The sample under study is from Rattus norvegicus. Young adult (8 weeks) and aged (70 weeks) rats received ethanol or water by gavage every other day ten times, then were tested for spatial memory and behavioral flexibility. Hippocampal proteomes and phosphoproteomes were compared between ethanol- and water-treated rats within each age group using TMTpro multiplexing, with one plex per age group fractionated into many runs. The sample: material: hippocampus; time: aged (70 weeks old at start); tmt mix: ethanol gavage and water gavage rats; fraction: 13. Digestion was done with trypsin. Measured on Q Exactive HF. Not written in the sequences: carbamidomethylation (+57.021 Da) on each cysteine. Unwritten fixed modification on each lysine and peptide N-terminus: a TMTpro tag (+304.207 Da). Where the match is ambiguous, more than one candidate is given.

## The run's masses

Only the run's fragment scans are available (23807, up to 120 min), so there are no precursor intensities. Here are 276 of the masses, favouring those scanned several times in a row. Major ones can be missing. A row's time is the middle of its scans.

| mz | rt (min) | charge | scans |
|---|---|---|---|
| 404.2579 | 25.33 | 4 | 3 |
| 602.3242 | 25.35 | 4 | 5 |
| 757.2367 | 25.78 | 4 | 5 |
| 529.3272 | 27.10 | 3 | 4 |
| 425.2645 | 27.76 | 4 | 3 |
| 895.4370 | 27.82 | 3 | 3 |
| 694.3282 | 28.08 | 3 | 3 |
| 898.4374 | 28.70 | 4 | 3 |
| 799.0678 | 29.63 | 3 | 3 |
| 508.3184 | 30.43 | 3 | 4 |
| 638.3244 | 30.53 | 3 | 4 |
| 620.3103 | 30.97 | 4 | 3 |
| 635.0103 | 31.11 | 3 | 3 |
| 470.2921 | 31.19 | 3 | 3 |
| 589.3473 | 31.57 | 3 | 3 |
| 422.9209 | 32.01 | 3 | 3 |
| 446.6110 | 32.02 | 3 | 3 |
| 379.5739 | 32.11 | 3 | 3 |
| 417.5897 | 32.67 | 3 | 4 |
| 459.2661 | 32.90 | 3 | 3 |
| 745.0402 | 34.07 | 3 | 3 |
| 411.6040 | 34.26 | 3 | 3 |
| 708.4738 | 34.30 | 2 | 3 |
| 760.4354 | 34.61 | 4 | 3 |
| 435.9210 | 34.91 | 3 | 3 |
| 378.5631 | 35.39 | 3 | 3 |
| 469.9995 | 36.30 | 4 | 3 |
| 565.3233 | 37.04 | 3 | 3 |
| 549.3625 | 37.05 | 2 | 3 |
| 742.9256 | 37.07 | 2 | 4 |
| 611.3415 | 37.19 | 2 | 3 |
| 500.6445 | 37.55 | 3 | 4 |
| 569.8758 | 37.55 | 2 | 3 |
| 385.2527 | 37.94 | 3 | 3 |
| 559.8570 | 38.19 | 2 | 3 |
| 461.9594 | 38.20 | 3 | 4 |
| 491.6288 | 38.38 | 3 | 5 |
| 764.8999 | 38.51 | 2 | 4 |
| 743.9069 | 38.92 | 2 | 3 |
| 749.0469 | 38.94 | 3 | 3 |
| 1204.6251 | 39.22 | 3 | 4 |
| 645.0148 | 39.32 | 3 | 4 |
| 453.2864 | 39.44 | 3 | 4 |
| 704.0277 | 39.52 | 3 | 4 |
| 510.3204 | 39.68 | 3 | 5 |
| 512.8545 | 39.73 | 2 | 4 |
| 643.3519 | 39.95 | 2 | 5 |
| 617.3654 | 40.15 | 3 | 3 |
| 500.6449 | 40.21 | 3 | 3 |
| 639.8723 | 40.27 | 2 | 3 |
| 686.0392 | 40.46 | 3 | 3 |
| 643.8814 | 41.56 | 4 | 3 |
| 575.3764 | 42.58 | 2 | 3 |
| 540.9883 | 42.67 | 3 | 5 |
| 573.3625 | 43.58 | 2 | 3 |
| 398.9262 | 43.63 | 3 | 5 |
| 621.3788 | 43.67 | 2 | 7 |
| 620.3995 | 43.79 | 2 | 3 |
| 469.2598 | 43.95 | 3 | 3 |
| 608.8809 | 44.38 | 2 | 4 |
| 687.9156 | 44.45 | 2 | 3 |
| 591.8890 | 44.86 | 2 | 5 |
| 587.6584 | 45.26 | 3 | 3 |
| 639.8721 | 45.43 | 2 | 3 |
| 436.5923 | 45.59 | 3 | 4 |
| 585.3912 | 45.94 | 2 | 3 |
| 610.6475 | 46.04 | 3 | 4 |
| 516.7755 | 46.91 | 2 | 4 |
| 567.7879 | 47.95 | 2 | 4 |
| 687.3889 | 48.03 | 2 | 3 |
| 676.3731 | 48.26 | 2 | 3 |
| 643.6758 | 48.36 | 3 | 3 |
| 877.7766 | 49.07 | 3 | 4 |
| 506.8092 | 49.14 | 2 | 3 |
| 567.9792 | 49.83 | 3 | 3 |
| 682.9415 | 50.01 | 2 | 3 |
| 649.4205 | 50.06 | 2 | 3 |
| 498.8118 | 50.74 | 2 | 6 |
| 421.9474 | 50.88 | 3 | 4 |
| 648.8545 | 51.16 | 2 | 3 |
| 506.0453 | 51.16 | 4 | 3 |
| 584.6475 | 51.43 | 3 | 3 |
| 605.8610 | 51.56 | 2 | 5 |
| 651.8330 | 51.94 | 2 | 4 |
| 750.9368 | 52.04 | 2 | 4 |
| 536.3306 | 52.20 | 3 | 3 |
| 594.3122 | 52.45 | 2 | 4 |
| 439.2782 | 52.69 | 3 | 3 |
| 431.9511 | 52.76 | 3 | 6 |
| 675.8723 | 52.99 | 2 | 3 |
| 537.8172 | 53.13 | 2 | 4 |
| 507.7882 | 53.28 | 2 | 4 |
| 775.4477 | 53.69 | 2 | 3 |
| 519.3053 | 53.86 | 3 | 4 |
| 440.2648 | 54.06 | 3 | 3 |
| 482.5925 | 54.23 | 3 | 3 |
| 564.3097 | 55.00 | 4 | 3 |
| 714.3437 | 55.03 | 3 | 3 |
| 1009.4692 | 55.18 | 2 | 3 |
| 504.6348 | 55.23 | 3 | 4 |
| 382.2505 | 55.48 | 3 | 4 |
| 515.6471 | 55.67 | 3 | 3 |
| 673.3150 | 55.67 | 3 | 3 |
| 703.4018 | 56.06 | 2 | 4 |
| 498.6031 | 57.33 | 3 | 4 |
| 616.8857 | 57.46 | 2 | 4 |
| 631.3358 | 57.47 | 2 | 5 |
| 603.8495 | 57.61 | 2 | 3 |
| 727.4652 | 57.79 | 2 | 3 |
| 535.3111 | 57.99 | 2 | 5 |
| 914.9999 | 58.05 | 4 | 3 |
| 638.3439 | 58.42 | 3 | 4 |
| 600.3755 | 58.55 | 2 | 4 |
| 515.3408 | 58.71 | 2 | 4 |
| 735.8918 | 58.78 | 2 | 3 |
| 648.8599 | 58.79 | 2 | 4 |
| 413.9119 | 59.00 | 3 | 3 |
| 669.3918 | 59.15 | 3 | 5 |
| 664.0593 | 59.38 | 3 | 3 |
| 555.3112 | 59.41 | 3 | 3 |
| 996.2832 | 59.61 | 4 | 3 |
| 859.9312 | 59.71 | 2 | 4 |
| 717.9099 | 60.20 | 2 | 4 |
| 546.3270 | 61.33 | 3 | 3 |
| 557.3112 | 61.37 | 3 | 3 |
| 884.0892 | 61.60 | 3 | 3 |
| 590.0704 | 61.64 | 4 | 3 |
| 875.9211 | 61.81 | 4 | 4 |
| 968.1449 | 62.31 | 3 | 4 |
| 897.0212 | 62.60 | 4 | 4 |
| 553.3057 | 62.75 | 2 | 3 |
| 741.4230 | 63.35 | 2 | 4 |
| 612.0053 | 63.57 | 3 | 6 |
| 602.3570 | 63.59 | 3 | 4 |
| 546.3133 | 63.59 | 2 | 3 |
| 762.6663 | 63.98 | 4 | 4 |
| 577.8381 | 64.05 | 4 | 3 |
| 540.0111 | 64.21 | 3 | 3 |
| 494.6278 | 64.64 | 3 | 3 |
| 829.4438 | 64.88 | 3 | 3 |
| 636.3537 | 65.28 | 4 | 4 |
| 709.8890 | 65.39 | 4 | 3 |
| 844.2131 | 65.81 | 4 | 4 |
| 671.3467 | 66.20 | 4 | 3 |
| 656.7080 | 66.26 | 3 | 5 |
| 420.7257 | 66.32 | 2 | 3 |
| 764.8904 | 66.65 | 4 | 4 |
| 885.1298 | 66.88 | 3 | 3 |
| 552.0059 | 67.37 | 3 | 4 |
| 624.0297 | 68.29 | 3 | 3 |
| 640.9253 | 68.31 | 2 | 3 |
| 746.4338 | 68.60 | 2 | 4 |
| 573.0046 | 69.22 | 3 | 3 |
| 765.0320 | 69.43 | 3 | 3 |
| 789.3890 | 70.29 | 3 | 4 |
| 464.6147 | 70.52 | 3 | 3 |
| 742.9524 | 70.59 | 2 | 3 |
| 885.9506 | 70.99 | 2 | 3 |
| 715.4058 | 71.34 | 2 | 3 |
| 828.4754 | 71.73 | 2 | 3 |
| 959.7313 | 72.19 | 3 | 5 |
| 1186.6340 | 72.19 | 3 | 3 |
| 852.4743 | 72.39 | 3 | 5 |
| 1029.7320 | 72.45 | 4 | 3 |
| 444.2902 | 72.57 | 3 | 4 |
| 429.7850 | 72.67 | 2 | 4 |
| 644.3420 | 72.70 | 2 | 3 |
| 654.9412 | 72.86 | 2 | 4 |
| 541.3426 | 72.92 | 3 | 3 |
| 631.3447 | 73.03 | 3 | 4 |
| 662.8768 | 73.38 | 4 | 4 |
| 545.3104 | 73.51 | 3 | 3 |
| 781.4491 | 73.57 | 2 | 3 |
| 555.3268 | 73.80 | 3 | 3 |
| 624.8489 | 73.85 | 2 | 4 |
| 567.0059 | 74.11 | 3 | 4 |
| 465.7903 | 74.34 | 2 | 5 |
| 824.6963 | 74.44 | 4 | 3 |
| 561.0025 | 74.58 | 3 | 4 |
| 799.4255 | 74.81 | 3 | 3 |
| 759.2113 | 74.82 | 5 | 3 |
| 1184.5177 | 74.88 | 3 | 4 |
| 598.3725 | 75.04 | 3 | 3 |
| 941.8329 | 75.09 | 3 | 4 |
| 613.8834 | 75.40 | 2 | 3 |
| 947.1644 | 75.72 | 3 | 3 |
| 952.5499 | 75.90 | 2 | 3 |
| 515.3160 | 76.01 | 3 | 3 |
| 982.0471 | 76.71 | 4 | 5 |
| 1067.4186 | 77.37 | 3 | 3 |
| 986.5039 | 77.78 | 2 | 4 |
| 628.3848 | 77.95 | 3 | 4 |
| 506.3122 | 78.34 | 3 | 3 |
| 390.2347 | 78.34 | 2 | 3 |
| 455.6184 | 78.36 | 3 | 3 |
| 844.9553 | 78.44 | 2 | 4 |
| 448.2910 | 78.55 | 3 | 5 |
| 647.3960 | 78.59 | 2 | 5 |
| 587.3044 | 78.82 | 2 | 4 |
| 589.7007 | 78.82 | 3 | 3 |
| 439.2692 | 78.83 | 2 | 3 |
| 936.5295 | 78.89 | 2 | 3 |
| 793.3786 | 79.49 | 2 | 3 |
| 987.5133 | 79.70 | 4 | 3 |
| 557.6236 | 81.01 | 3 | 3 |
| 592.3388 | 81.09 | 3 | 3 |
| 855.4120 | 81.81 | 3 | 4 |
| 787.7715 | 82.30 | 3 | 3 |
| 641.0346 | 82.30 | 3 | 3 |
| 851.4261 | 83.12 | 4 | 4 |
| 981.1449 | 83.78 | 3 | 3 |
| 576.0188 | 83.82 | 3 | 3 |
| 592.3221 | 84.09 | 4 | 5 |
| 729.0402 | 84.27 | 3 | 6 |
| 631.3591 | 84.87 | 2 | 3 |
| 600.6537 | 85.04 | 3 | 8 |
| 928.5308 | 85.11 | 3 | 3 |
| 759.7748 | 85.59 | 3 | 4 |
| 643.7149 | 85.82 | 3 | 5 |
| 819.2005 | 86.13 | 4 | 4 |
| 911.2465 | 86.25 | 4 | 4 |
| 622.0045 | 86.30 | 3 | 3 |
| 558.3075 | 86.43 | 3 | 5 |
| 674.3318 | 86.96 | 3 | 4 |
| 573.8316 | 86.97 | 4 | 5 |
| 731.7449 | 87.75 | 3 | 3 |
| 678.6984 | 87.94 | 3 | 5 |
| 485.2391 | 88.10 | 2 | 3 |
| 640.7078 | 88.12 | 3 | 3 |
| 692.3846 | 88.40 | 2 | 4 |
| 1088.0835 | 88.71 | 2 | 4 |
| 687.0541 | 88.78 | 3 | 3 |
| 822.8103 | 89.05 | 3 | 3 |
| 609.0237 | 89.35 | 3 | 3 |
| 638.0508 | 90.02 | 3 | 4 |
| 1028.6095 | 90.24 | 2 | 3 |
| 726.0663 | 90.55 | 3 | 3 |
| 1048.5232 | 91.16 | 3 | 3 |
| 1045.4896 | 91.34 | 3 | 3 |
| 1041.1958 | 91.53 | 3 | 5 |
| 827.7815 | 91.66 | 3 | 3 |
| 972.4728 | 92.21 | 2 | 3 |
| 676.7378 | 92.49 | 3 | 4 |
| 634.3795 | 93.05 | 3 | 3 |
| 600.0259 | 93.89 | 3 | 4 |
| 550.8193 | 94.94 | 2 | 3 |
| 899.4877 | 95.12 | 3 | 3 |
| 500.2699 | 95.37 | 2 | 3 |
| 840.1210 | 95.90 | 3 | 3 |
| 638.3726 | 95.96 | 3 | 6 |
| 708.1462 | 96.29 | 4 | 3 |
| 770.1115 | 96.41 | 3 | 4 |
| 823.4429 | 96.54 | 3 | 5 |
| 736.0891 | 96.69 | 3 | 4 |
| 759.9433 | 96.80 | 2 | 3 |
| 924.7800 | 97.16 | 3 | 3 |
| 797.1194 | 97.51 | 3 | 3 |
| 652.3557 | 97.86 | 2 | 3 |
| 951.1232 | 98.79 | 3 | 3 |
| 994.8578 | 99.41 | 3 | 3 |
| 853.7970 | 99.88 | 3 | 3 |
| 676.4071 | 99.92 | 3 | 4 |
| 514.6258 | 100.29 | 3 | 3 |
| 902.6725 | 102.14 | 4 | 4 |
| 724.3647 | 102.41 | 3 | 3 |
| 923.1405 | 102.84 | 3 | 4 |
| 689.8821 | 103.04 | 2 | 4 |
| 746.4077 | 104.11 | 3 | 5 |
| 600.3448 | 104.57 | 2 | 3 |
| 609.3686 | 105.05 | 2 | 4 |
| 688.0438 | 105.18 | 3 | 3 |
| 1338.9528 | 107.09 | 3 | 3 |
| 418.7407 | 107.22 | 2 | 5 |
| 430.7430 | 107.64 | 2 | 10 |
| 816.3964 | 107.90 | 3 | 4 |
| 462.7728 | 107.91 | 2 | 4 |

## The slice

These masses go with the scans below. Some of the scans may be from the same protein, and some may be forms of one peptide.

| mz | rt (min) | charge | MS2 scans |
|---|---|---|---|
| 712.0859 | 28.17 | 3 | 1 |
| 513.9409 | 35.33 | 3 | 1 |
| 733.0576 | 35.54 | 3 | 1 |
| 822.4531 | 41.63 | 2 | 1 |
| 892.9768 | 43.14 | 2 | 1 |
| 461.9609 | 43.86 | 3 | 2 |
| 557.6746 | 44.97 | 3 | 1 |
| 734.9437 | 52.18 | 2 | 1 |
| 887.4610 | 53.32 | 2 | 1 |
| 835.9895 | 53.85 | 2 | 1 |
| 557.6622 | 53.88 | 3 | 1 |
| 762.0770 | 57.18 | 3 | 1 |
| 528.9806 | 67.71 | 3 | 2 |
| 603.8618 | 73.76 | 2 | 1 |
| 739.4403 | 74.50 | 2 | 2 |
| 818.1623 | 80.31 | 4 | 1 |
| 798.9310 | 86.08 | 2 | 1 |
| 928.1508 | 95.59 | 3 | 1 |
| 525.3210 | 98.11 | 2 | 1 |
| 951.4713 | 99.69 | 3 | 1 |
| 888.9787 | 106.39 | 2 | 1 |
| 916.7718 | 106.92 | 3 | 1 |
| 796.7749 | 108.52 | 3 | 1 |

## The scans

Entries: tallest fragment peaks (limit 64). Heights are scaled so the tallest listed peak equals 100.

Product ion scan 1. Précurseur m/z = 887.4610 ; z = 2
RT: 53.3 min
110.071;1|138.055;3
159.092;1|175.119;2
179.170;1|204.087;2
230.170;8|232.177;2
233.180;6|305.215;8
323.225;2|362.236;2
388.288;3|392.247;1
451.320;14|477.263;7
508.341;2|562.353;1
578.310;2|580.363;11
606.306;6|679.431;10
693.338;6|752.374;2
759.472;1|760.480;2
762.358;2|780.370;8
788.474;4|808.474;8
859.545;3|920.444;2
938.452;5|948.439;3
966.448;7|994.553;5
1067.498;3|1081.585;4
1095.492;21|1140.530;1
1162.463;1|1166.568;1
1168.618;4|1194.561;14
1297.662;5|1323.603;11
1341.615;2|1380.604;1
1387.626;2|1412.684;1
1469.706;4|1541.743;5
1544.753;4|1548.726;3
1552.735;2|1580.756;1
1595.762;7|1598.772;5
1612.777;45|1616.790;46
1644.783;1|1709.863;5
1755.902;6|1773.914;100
Peak labels:
451.320,y1
580.363,y2
679.431,y3
808.474,y4
994.553,y5
1081.585,y6
1168.618,y7
1297.662,y8
1412.684,y9
362.236,b1
477.263,b2
606.306,b3
693.338,b4
780.370,b5
966.448,b6
1095.492,b7
1194.561,b8
1323.603,b9
562.353,y2-H2O
762.358,b5-H2O
948.439,b6-H2O
578.310,a3
752.374,a5
938.452,a6
1067.498,a7
1166.568,a8
1773.914,precursor
159.092,imm. W
305.215,intact tag
Peptide matches:
* GDESSWEVEK, probability 0.99

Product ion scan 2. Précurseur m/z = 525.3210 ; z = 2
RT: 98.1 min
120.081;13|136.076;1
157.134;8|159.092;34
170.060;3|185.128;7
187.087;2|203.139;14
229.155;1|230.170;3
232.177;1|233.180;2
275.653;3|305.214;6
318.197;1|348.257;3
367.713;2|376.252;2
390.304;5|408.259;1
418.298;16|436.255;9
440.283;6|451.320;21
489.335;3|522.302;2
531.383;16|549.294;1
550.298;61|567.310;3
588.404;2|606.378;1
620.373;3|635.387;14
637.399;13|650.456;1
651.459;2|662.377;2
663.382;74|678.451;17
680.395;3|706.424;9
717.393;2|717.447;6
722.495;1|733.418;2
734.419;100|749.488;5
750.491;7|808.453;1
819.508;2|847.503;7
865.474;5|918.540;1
Peak labels:
203.139,y2
436.255,b1
550.298,b2
663.382,b3
734.419,b4
847.503,b5
918.540,b6
185.128,y2-H2O
717.393,b4-NH3
408.259,a1
522.302,a2
635.387,a3
706.424,a4
819.508,a5
305.214,intact tag
Peptide matches:
* MNLAIAL, probability 0.99

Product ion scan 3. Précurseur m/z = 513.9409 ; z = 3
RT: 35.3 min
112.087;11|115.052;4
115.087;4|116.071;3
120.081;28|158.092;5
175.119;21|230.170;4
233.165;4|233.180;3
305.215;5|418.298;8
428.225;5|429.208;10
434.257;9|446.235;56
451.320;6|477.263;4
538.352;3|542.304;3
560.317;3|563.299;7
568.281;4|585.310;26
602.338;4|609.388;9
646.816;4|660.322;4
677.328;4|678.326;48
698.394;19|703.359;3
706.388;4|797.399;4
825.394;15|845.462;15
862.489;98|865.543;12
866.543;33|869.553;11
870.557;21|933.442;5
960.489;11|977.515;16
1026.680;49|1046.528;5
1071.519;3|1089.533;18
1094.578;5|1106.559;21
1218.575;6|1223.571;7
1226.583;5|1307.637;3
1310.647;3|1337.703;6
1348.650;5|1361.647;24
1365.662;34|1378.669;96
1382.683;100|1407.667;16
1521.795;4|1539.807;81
Peak labels:
175.119,y1
446.235,y4
602.338,y5
862.489,y7
977.515,y8
1106.559,y9
434.257,b1
563.299,b2
678.326,b3
825.394,b4
1094.578,b6
158.092,y1-NH3
428.225,y4-H2O
429.208,y4-NH3
585.310,y5-NH3
698.394,y6-NH3
845.462,y7-NH3
960.489,y8-NH3
1089.533,y9-NH3
660.322,b3-H2O
797.399,a4
1539.807,precursor
112.087,imm. R-NH3
120.081,imm. F
305.215,intact tag
Peptide matches:
* EEDFIRPSSR, probability 0.99

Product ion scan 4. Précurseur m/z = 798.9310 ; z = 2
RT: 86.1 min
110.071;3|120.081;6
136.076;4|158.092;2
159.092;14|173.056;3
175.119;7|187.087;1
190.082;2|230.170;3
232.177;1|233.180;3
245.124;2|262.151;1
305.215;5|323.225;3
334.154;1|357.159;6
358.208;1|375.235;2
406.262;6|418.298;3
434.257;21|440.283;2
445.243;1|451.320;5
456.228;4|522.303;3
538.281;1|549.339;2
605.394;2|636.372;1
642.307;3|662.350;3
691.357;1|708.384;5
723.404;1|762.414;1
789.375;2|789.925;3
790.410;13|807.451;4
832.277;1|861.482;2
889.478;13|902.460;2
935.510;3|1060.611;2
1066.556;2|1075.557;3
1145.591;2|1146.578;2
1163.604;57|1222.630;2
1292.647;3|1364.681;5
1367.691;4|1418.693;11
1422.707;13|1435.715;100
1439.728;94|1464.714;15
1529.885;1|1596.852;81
Peak labels:
175.119,y1
262.151,y2
375.235,y3
522.303,y4
708.384,y5
807.451,y6
935.510,y7
1066.556,y8
1163.604,y9
434.257,b1
662.350,b3
790.410,b4
889.478,b5
1075.557,b6
1222.630,b7
158.092,y1-NH3
245.124,y2-NH3
358.208,y3-NH3
691.357,y5-NH3
1145.591,y9-H2O
1146.578,y9-NH3
406.262,a1
762.414,a4
861.482,a5
789.925,precursor-H2O++
1596.852,precursor
357.159,internal PMQ
456.228,internal PMQV
642.307,internal PMQVW
789.375,internal PMQVWF
120.081,imm. F
159.092,imm. W
305.215,intact tag
Peptide matches:
* EPMQVWFLSR, probability 0.99

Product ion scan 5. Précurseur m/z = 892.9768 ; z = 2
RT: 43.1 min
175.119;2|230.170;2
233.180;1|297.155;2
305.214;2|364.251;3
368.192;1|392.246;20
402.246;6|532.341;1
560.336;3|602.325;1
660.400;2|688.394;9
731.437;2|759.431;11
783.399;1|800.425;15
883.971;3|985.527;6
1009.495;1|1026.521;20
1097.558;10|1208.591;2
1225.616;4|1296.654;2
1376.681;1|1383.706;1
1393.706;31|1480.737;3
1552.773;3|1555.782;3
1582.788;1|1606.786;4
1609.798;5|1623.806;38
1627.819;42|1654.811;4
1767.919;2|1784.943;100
Peak labels:
175.119,y1
402.246,y4
602.325,y6
800.425,y8
1026.521,y10
1097.558,y11
1225.616,y12
1296.654,y13
1393.706,y14
392.246,b1
560.336,b3
688.394,b4
759.431,b5
985.527,b7
1383.706,b11
783.399,y8-NH3
1009.495,y10-NH3
1208.591,y12-NH3
1376.681,y14-NH3
364.251,a1
532.341,a3
660.400,a4
731.437,a5
883.971,precursor-H2O++
1784.943,precursor
297.155,internal PAQ
368.192,internal PAQA
305.214,intact tag
Peptide matches:
* SPAQAPEPTAEGLGR, probability 0.99

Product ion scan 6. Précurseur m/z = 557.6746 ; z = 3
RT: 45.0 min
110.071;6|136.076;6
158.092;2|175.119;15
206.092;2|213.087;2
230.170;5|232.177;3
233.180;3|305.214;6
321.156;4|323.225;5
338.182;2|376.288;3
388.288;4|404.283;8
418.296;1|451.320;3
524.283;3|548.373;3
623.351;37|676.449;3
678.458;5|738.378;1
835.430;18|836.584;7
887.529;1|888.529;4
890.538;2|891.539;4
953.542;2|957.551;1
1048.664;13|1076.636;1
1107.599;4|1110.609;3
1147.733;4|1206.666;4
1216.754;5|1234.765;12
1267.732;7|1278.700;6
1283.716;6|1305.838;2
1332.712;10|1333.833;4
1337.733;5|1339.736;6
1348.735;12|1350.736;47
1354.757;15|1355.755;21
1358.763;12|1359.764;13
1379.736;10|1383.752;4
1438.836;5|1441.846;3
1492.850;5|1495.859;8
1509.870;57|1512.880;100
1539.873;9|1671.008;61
Peak labels:
175.119,y1
338.182,y2
524.283,y4
623.351,y5
738.378,y6
835.430,y7
1267.732,y8
404.283,b1
836.584,b2
1048.664,b4
1147.733,b5
1234.765,b6
1333.833,b7
158.092,y1-NH3
321.156,y2-NH3
1216.754,b6-H2O
376.288,a1
1305.838,a7
1671.008,precursor
136.076,imm. Y
305.214,intact tag
Peptide matches:
* VKPDVSVYR, probability 0.99

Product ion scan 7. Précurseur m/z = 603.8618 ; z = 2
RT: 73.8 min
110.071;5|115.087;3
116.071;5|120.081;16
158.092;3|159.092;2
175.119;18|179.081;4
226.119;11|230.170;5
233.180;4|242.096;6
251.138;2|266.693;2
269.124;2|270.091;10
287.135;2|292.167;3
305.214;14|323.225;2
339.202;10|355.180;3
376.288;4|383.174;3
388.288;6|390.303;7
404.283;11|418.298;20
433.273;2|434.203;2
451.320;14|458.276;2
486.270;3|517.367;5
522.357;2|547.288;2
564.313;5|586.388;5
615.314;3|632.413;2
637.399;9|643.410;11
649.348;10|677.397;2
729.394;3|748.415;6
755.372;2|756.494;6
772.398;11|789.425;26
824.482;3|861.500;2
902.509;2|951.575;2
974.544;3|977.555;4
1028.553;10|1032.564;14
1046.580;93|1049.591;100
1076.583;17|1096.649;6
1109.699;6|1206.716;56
Peak labels:
175.119,y1
564.313,y4
789.425,y6
418.298,b1
643.410,b3
756.494,b4
158.092,y1-NH3
287.135,y2-NH3
434.203,y3-NH3
547.288,y4-NH3
772.398,y6-NH3
390.303,a1
1206.716,precursor
339.202,internal PQL
486.270,internal PQLF
615.314,internal PQLFE
120.081,imm. F
305.214,intact tag
Peptide matches:
* LPQLFER, probability 0.95

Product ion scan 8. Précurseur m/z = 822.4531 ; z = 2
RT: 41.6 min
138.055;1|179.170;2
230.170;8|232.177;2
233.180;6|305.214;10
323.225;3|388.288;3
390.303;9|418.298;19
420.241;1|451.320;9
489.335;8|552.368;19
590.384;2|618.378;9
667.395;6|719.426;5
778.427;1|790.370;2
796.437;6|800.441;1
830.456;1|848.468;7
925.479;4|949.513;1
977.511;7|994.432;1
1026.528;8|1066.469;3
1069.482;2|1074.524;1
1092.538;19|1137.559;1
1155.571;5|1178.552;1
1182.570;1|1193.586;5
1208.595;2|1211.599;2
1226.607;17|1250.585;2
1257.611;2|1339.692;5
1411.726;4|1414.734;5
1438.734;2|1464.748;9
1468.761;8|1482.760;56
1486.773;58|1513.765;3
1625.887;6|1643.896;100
Peak labels:
451.320,y1
552.368,y2
667.395,y3
796.437,y4
925.479,y5
1026.528,y6
1155.571,y7
1226.607,y8
418.298,b1
489.335,b2
618.378,b3
719.426,b4
848.468,b5
977.511,b6
1092.538,b7
1193.586,b8
778.427,y4-H2O
1137.559,y7-H2O
1208.595,y8-H2O
830.456,b5-H2O
1074.524,b7-H2O
390.303,a1
590.384,a3
949.513,a6
1643.896,precursor
305.214,intact tag
Peptide matches:
* IAETEEDTK, probability 0.99

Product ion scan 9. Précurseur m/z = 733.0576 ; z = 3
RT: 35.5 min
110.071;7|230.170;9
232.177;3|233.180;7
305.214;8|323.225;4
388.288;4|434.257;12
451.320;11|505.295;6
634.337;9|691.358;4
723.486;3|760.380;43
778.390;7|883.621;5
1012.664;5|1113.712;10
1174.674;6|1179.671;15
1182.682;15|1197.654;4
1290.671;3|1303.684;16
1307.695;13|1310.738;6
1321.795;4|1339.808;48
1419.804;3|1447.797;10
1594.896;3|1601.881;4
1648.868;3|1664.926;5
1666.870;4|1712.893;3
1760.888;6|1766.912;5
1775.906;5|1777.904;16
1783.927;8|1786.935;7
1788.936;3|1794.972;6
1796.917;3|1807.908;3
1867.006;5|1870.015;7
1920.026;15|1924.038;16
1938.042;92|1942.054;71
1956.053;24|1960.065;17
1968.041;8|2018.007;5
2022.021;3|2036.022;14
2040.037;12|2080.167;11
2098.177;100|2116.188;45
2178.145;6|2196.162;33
Peak labels:
451.320,y1
883.621,y2
1012.664,y3
1113.712,y4
1339.808,y6
434.257,b1
505.295,b2
634.337,b3
691.358,b4
1321.795,y6-H2O
1594.896,y9-H3PO4
760.380,b5-H3PO4
1648.868,b10-H3PO4
305.214,intact tag
Peptide matches:
* EAEGS[+79.9663]PETEKK, probability 0.95

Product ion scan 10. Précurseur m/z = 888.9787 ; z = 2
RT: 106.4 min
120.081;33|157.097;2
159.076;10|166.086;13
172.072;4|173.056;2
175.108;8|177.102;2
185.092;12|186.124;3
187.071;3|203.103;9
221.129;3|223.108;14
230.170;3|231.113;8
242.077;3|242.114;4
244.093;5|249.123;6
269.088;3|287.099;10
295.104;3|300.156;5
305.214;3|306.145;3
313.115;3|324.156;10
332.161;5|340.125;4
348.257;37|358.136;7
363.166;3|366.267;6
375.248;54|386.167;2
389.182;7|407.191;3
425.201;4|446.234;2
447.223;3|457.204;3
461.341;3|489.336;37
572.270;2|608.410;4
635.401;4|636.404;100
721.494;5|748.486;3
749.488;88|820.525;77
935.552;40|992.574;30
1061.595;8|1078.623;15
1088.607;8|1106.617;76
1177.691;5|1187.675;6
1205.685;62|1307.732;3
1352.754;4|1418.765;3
Peak labels:
166.086,y1
223.108,y2
324.156,y3
425.201,y4
572.270,y5
489.336,b2
636.404,b3
749.488,b4
820.525,b5
935.552,b6
992.574,b7
1106.617,b8
1205.685,b9
1352.754,b10
306.145,y3-H2O
407.191,y4-H2O
1088.607,b8-H2O
1187.675,b9-H2O
348.257,a1
461.341,a2
608.410,a3
721.494,a4
1078.623,a8
1177.691,a9
159.076,internal TG
172.072,internal GN
173.056,internal DG
175.108,internal TT-CO
185.092,internal TT-H2O
187.071,internal AD
203.103,internal TT
221.129,internal FT-CO
231.113,internal FT-H2O
244.093,internal ADG
249.123,internal FT
287.099,internal DGN
300.156,internal LAD
358.136,internal ADGN
386.167,internal DGNV
447.223,internal FLAD
120.081,imm. F
305.214,intact tag
Peptide matches:
* AIFLADGNVFTTGF, probability 0.99

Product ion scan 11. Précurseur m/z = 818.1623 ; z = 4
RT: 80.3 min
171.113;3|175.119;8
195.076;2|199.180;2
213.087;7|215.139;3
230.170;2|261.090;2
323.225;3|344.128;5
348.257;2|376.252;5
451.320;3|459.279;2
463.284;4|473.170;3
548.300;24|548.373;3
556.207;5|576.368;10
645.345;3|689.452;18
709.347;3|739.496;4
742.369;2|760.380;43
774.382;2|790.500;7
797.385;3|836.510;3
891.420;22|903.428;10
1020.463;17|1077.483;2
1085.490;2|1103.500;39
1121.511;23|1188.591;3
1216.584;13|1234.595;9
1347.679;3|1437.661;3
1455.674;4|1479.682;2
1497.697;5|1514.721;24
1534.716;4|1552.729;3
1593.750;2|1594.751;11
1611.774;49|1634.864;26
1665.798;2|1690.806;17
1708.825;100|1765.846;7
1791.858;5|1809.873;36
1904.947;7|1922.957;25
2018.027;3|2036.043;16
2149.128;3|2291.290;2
Peak labels:
175.119,y1
459.279,y4
774.382,y7
903.428,y8
1514.721,y15
1611.774,y16
1708.825,y17
1809.873,y18
1922.957,y19
2036.043,y20
2149.128,y21
548.300,b3
760.380,b5
891.420,b6
1020.463,b7
1121.511,b8
1234.595,b9
1347.679,b10
1497.697,y15-NH3
1593.750,y16-H2O
1594.751,y16-NH3
797.385,y16-H2O++
1690.806,y17-H2O
1791.858,y18-H2O
1904.947,y19-H2O
2018.027,y20-H2O
742.369,b5-H2O
1103.500,b8-H2O
1216.584,b9-H2O
171.113,internal GL
213.087,internal PD
215.139,internal TL
261.090,internal ME
344.128,internal PDM
473.170,internal EPDM
Peptide matches:
* GGEPDMETLILTPPPGTAGLDEEGEAGRR, probability 0.99

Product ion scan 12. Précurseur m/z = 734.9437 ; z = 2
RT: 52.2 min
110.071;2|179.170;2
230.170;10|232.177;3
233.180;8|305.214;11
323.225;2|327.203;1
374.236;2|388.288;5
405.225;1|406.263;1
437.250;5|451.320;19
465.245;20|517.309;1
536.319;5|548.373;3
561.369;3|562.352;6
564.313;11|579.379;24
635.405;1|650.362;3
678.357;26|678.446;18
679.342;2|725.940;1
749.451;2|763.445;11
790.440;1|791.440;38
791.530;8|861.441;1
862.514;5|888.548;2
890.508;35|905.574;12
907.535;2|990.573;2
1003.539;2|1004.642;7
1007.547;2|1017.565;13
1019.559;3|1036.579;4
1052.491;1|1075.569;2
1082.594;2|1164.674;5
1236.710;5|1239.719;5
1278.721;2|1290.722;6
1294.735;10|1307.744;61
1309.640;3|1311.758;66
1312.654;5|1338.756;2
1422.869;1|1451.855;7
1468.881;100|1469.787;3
Peak labels:
451.320,y1
579.379,y2
678.446,y3
791.530,y4
905.574,y5
1004.642,y6
465.245,b1
564.313,b2
678.357,b3
791.440,b4
890.508,b5
561.369,y2-H2O
562.352,y2-NH3
888.548,y5-NH3
437.250,a1
536.319,a2
650.362,a3
763.445,a4
862.514,a5
725.940,precursor-H2O++
1468.881,precursor
327.203,internal VNL
305.214,intact tag
Peptide matches:
* CVNLVQK, probability 0.99

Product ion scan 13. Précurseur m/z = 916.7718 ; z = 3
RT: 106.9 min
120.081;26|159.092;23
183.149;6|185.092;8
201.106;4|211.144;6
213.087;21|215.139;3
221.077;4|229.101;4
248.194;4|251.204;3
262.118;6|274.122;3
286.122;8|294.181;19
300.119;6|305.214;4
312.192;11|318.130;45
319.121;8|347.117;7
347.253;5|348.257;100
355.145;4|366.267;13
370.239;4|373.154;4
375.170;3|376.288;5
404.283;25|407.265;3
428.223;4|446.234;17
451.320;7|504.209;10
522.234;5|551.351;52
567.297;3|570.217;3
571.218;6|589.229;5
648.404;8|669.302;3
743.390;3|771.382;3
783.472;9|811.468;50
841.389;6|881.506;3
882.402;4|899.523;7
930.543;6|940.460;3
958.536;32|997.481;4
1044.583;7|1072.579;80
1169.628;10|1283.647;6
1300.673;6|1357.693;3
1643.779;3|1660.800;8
Peak labels:
221.077,y2
318.130,y3
504.209,y4
404.283,b1
551.351,b2
648.404,b3
811.468,b4
958.536,b5
1072.579,b6
1169.628,b7
1300.673,b8
1357.693,b9
1660.800,b12
300.119,y3-H2O
1283.647,b8-NH3
1643.779,b12-NH3
376.288,a1
783.472,a4
930.543,a5
1044.583,a6
183.149,internal PL-CO
185.092,internal PD-CO
201.106,internal PM-CO
211.144,internal PL
213.087,internal PD
215.139,internal LT
229.101,internal PM
262.118,internal FN
274.122,internal IC
286.122,internal PMG
294.181,internal PLT-H2O
312.192,internal PLT
319.121,internal CW-CO
347.117,internal CW
373.154,internal PMGS
375.170,internal TIC
522.234,internal PYFN
589.229,internal PMGSSE
771.382,internal PLTICW
120.081,imm. F
159.092,imm. W
305.214,intact tag
Peptide matches:
* VFPYFNPMGSSEPLTICWPDS, probability 0.99

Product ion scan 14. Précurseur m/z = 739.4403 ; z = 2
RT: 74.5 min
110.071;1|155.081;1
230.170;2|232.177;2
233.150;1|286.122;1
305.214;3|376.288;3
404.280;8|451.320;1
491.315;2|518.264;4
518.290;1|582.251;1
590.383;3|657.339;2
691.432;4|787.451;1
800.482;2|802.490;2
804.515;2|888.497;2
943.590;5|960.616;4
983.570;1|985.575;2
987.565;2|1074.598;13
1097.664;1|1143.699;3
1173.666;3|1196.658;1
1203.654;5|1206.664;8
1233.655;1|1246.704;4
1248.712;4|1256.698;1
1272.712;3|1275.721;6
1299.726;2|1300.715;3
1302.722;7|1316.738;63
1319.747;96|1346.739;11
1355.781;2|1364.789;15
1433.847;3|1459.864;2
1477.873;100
Peak labels:
233.150,y2
518.264,y5
787.451,y7
888.497,y8
987.565,y9
1074.598,y10
404.280,b1
491.315,b2
590.383,b3
691.432,b4
804.515,b5
960.616,b6
657.339,y6-NH3
943.590,b6-NH3
1097.664,b8-NH3
376.288,a1
1477.873,precursor
305.214,intact tag
Peptide matches:
* VSVTIRPGMTL, probability 0.90

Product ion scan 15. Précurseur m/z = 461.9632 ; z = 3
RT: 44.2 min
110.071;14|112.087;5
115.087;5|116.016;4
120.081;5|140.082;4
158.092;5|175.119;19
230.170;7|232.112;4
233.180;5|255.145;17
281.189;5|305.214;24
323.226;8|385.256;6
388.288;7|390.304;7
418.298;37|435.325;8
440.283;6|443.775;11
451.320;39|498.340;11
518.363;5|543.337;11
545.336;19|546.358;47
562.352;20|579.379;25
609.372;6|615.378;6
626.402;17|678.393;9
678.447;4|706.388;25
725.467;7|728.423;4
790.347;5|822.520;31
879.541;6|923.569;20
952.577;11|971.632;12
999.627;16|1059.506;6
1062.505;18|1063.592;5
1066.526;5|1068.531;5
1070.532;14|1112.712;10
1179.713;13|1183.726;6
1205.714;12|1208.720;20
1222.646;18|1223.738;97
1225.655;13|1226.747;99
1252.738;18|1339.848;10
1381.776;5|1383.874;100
Peak labels:
175.119,y1
385.256,y3
498.340,y4
626.402,y5
725.467,y6
822.520,y7
923.569,y8
443.775,b5++
999.627,b6
1112.712,b7
158.092,y1-NH3
255.145,y2-NH3
609.372,y5-NH3
545.336,b2-NH3
971.632,a6
1383.874,precursor
112.087,imm. R-NH3
305.214,intact tag
Peptide matches:
* RTPVQLLPR, probability 0.99

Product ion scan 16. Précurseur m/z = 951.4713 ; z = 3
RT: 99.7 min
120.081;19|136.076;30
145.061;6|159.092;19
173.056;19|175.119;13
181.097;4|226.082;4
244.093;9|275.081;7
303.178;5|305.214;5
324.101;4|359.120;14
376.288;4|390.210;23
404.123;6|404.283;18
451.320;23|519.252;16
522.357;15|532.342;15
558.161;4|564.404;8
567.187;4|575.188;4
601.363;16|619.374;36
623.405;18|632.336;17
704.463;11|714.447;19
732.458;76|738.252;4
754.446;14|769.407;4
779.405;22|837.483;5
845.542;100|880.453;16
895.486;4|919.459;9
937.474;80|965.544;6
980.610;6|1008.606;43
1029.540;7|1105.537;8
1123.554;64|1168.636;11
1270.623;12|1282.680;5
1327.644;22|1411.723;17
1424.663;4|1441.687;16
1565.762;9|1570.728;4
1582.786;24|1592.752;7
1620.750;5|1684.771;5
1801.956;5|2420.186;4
Peak labels:
175.119,y1
303.178,y2
390.210,y3
519.252,y4
632.336,y5
779.405,y6
880.453,y7
937.474,y8
1123.554,y9
1270.623,y10
1327.644,y11
1441.687,y12
1570.728,y13
1684.771,y14
404.283,b1
532.342,b2
619.374,b3
732.458,b4
845.542,b5
1008.606,b6
1168.636,b7
1282.680,b8
1411.723,b9
1582.786,b11
919.459,y8-H2O
1105.537,y9-H2O
1424.663,y12-NH3
601.363,b3-H2O
714.447,b4-H2O
1565.762,b11-NH3
376.288,a1
704.463,a4
980.610,a6
226.082,internal NE-H2O
244.093,internal NE
275.081,internal CN
324.101,internal YC
404.123,internal CNE
567.187,internal YCNE
120.081,imm. F
136.076,imm. Y
159.092,imm. W
305.214,intact tag
Peptide matches:
* VQSLLYCNENGFWGTFLESQR, probability 0.99

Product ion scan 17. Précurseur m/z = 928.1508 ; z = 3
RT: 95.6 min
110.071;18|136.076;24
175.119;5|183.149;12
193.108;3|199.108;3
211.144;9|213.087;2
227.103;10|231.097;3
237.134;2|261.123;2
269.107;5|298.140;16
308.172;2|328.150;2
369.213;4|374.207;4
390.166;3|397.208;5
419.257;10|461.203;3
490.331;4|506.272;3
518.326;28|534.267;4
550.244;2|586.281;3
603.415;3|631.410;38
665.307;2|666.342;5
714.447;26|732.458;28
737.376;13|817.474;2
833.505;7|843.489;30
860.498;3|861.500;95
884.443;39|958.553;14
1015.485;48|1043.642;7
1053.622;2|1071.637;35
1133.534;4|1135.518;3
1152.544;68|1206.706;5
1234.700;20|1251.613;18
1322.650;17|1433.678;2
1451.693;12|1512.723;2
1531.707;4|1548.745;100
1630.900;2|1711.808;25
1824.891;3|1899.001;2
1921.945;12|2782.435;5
Peak labels:
175.119,y1
666.342,y5
737.376,y6
884.443,y7
1015.485,y8
1152.544,y9
1251.613,y10
1322.650,y11
1451.693,y12
1548.745,y13
1711.808,y14
1824.891,y15
1921.945,y16
419.257,b1
518.326,b2
631.410,b3
732.458,b4
861.500,b5
958.553,b6
1071.637,b7
1234.700,b8
1630.900,b12
1899.001,b14
550.244,y4-NH3
1135.518,y9-NH3
1433.678,y12-H2O
1531.707,y13-NH3
714.447,b4-H2O
843.489,b5-H2O
1053.622,b7-H2O
490.331,a2
603.415,a3
833.505,a5
1043.642,a7
1206.706,a8
2782.435,precursor
183.149,internal PI-CO
199.108,internal EP-CO
211.144,internal PI
213.087,internal TE-H2O
227.103,internal EP
231.097,internal TE
237.134,internal VH
261.123,internal YP
269.107,internal HM
298.140,internal PEA
308.172,internal AVH
328.150,internal TEP
374.207,internal PIY
390.166,internal YPE
397.208,internal PEAV
461.203,internal YPEA
534.267,internal PEAVH
665.307,internal PEAVHM
110.071,imm. H
136.076,imm. Y
Peptide matches:
* NVITEPIYPEAVHMFAVNMFR, probability 0.99

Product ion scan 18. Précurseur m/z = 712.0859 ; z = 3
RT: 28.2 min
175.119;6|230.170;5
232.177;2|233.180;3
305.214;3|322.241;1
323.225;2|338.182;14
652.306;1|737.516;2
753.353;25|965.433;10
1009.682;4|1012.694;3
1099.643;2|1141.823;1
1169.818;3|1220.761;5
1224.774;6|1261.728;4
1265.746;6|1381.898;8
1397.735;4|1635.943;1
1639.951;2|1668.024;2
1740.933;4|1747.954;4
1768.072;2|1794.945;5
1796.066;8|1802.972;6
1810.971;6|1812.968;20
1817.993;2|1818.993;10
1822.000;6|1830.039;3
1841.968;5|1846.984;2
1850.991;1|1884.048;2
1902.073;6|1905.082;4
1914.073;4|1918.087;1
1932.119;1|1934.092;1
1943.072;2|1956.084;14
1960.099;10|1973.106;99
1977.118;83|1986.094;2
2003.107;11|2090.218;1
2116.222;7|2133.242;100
Peak labels:
175.119,y1
338.182,y2
652.306,y5
753.353,y6
965.433,y8
1397.735,y9
737.516,b1
1169.818,b2
1381.898,b4
1668.024,b7
1141.823,a2
305.214,intact tag
Peptide matches:
* KKPDTANEYR, probability 0.99

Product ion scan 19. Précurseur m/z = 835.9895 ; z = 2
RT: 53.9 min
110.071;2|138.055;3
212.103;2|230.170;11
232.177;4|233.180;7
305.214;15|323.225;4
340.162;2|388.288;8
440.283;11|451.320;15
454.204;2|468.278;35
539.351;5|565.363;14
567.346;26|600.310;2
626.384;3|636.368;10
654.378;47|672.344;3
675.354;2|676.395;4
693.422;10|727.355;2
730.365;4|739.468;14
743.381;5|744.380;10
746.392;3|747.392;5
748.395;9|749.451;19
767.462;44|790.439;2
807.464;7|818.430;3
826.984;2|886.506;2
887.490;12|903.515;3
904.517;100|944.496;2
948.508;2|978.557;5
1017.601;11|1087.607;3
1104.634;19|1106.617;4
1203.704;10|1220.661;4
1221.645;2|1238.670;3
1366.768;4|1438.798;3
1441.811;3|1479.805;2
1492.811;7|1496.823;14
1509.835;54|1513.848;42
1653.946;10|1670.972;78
Peak labels:
451.320,y1
565.363,y2
693.422,y3
807.464,y4
904.517,y5
1017.601,y6
1104.634,y7
1203.704,y8
468.278,b1
567.346,b2
654.378,b3
767.462,b4
978.557,b6
1106.617,b7
1220.661,b8
676.395,y3-NH3
790.439,y4-NH3
887.490,y5-NH3
1087.607,y7-NH3
636.368,b3-H2O
749.451,b4-H2O
440.283,a1
539.351,a2
626.384,a3
739.468,a4
826.984,precursor-H2O++
1670.972,precursor
212.103,internal PN
340.162,internal PNQ
454.204,internal PNQN
305.214,intact tag
Peptide matches:
* YVSLPNQNK, probability 0.99

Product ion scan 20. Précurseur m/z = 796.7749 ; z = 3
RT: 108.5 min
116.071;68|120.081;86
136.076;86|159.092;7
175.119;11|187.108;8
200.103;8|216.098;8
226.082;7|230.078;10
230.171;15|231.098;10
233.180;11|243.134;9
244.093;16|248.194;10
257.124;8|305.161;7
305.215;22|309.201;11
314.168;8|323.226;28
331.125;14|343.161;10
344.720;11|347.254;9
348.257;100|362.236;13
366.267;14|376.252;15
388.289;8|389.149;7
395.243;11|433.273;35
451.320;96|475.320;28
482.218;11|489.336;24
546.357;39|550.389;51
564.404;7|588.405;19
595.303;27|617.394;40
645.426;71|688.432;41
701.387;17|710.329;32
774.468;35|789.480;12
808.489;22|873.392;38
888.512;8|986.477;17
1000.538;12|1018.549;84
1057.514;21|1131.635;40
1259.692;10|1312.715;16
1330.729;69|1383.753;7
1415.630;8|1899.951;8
Peak labels:
116.071,y1
187.108,y2
376.252,b1
489.336,b2
617.394,b3
688.432,b4
789.480,b5
1018.549,b8
1131.635,b9
1259.692,b10
1330.729,b11
1000.538,b8-H2O
1312.715,b11-H2O
1383.753,b12-H2O
348.257,a1
216.098,internal TGG
230.078,internal GGD
257.124,internal AGGA
331.125,internal TGGD
343.161,internal GGDI
120.081,imm. F
305.215,intact tag
Peptide matches:
* ALQATGGDIQAALELIFAGGAP, probability 0.99

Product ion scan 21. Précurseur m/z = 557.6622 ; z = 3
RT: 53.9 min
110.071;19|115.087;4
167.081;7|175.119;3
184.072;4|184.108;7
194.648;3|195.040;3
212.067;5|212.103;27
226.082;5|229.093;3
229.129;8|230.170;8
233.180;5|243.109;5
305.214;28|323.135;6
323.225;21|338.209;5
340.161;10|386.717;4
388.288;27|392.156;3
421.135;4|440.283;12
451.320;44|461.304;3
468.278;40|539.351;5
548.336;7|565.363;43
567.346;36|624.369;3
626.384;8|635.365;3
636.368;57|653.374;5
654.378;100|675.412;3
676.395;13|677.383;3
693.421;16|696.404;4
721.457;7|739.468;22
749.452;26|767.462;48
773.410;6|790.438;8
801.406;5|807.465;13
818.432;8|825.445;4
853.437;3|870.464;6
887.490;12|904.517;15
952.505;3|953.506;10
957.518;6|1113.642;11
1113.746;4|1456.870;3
Same neutral mass as scan 19, at another charge and at about the same time. The peaks in common include scan 19's b2, b3, b4, y1, y2, y3, y4 and y5.
Peak labels:
451.320,y1
565.363,y2
693.421,y3
807.465,y4
904.517,y5
468.278,b1
567.346,b2
654.378,b3
767.462,b4
548.336,y2-NH3
675.412,y3-H2O
676.395,y3-NH3
790.438,y4-NH3
887.490,y5-NH3
636.368,b3-H2O
749.452,b4-H2O
440.283,a1
539.351,a2
626.384,a3
739.468,a4
184.108,internal PN-CO
212.103,internal PN
243.109,internal NQ
340.161,internal PNQ
305.214,intact tag
Peptide matches:
* YVSLPNQNK, probability 0.99

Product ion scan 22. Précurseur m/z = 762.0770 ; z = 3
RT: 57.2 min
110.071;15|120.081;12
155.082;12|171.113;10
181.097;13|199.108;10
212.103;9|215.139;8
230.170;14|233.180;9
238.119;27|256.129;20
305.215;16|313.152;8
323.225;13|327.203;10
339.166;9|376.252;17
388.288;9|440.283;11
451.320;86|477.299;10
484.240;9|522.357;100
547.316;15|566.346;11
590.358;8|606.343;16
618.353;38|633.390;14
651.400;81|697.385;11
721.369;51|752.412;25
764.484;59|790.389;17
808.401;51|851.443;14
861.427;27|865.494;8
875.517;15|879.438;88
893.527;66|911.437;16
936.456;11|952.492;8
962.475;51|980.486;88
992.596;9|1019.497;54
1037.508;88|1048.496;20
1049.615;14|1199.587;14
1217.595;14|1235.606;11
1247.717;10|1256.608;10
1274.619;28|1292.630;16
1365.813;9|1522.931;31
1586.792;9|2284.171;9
Peak labels:
451.320,y1
522.357,y2
651.400,y3
764.484,y4
893.527,y5
992.596,y6
1049.615,y7
1247.717,y9
376.252,b1
477.299,b2
606.343,b3
721.369,b4
808.401,b5
879.438,b6
980.486,b7
1037.508,b8
1235.606,b10
1292.630,b11
633.390,y3-H2O
875.517,y5-H2O
790.389,b5-H2O
861.427,b6-H2O
962.475,b7-H2O
1019.497,b8-H2O
1217.595,b10-H2O
1274.619,b11-H2O
851.443,a6
952.492,a7
155.082,internal GP
171.113,internal PT-CO
181.097,internal PT-H2O
199.108,internal PT
238.119,internal TGP-H2O
256.129,internal TGP
313.152,internal GPTG
484.240,internal PTGVE
305.215,intact tag
Peptide matches:
* ATEN[+0.9840]SATGPTGVELEAK, probability 0.99

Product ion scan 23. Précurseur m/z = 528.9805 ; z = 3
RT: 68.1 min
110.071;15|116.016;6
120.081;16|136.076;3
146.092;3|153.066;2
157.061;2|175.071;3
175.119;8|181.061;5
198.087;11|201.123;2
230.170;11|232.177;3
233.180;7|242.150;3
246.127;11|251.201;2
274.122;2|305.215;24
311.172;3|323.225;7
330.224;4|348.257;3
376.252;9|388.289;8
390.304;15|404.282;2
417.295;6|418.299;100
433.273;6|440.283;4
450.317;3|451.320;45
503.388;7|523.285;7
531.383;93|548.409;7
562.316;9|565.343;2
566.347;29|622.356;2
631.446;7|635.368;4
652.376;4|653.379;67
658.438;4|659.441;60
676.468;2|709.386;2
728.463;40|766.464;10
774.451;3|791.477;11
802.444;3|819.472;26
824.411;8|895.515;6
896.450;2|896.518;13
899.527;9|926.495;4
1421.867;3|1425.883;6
Peak labels:
451.320,y1
566.347,y2
653.379,y3
766.464,y4
926.495,y5
418.299,b1
531.383,b2
659.441,b3
819.472,b4
635.368,y3-H2O
802.444,b4-NH3
390.304,a1
503.388,a2
631.446,a3
791.477,a4
201.123,internal LS
242.150,internal IQ
246.127,internal CL-CO
274.122,internal CL
305.215,intact tag
Peptide matches:
* LIQCLSDK, probability 0.99

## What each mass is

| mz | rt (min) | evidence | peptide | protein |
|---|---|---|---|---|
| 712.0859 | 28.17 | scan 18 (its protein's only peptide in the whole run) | KKPDTANEYR | Zfp37 (rests on one peptide) |
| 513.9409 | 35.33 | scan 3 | EEDFIRPSSR | Ptk2b |
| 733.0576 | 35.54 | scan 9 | EAEGS[+79.9663]PETEKK | Palm3 |
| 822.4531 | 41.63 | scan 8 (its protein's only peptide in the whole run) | IAETEEDTK | Frmpd4 (rests on one peptide) |
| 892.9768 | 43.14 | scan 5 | SPAQAPEPTAEGLGR | Ajm1 |
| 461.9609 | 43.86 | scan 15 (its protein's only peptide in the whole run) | RTPVQLLPR | Plekhg5 (rests on one peptide) |
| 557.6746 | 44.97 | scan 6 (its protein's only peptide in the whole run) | VKPDVSVYR | Necap1 (rests on one peptide) |
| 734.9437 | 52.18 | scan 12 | CVNLVQK | a variant or close relative of Tnpo2 |
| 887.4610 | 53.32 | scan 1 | GDESSWEVEK | Palm3 |
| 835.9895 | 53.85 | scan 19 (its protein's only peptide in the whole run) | YVSLPNQNK | Abhd4 (rests on one peptide) |
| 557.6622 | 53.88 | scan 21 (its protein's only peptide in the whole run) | YVSLPNQNK | Abhd4 (rests on one peptide) |
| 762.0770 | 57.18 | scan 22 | ATEN[+0.9840]SATGPTGVELEAK | Palm3 |
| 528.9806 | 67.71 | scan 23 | LIQCLSDK | Tnpo2 |
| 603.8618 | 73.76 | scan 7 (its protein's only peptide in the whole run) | LPQLFER | Adcy9 (rests on one peptide) |
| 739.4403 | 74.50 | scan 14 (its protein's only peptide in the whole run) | VSVTIRPGMTL | Ddt (rests on one peptide) |
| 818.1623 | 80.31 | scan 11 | GGEPDMETLILTPPPGTAGLDEEGEAGRR | Ajm1 |
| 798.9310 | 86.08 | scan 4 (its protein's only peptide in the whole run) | EPMQVWFLSR | Gucy1b1 (rests on one peptide) |
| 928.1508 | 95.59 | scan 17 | NVITEPIYPEAVHMFAVNMFR | Ppp2r5c |
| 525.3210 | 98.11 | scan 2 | MNLAIAL | Gpd2 |
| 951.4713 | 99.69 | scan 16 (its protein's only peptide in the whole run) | VQSLLYCNENGFWGTFLESQR | Brinp1 (rests on one peptide) |
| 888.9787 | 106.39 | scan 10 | AIFLADGNVFTTGF | Coro1c |
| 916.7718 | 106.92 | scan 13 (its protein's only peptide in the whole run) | VFPYFNPMGSSEPLTICWPDS | Trim5 (rests on one peptide) |
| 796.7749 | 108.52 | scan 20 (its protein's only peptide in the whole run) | ALQATGGDIQAALELIFAGGAP | Ubl7 (rests on one peptide) |

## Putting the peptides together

- Scans 1, 9 and 22: 3 peptides of RCG51505, isoform CRA_a (Palm3, A6IYB5). These scans cover residues 237-253, 393-402 and 499-509 of its 733 residues.
- Scans 5 and 11: 2 peptides of Apical junction component 1 homolog (Ajm1, D3ZTF0). These scans cover residues 593-607 and 863-891 of its 974 residues.
- Scans 12 and 23: 2 peptides of Transportin 2 (Tnpo2, D3ZER6) or of its close relatives.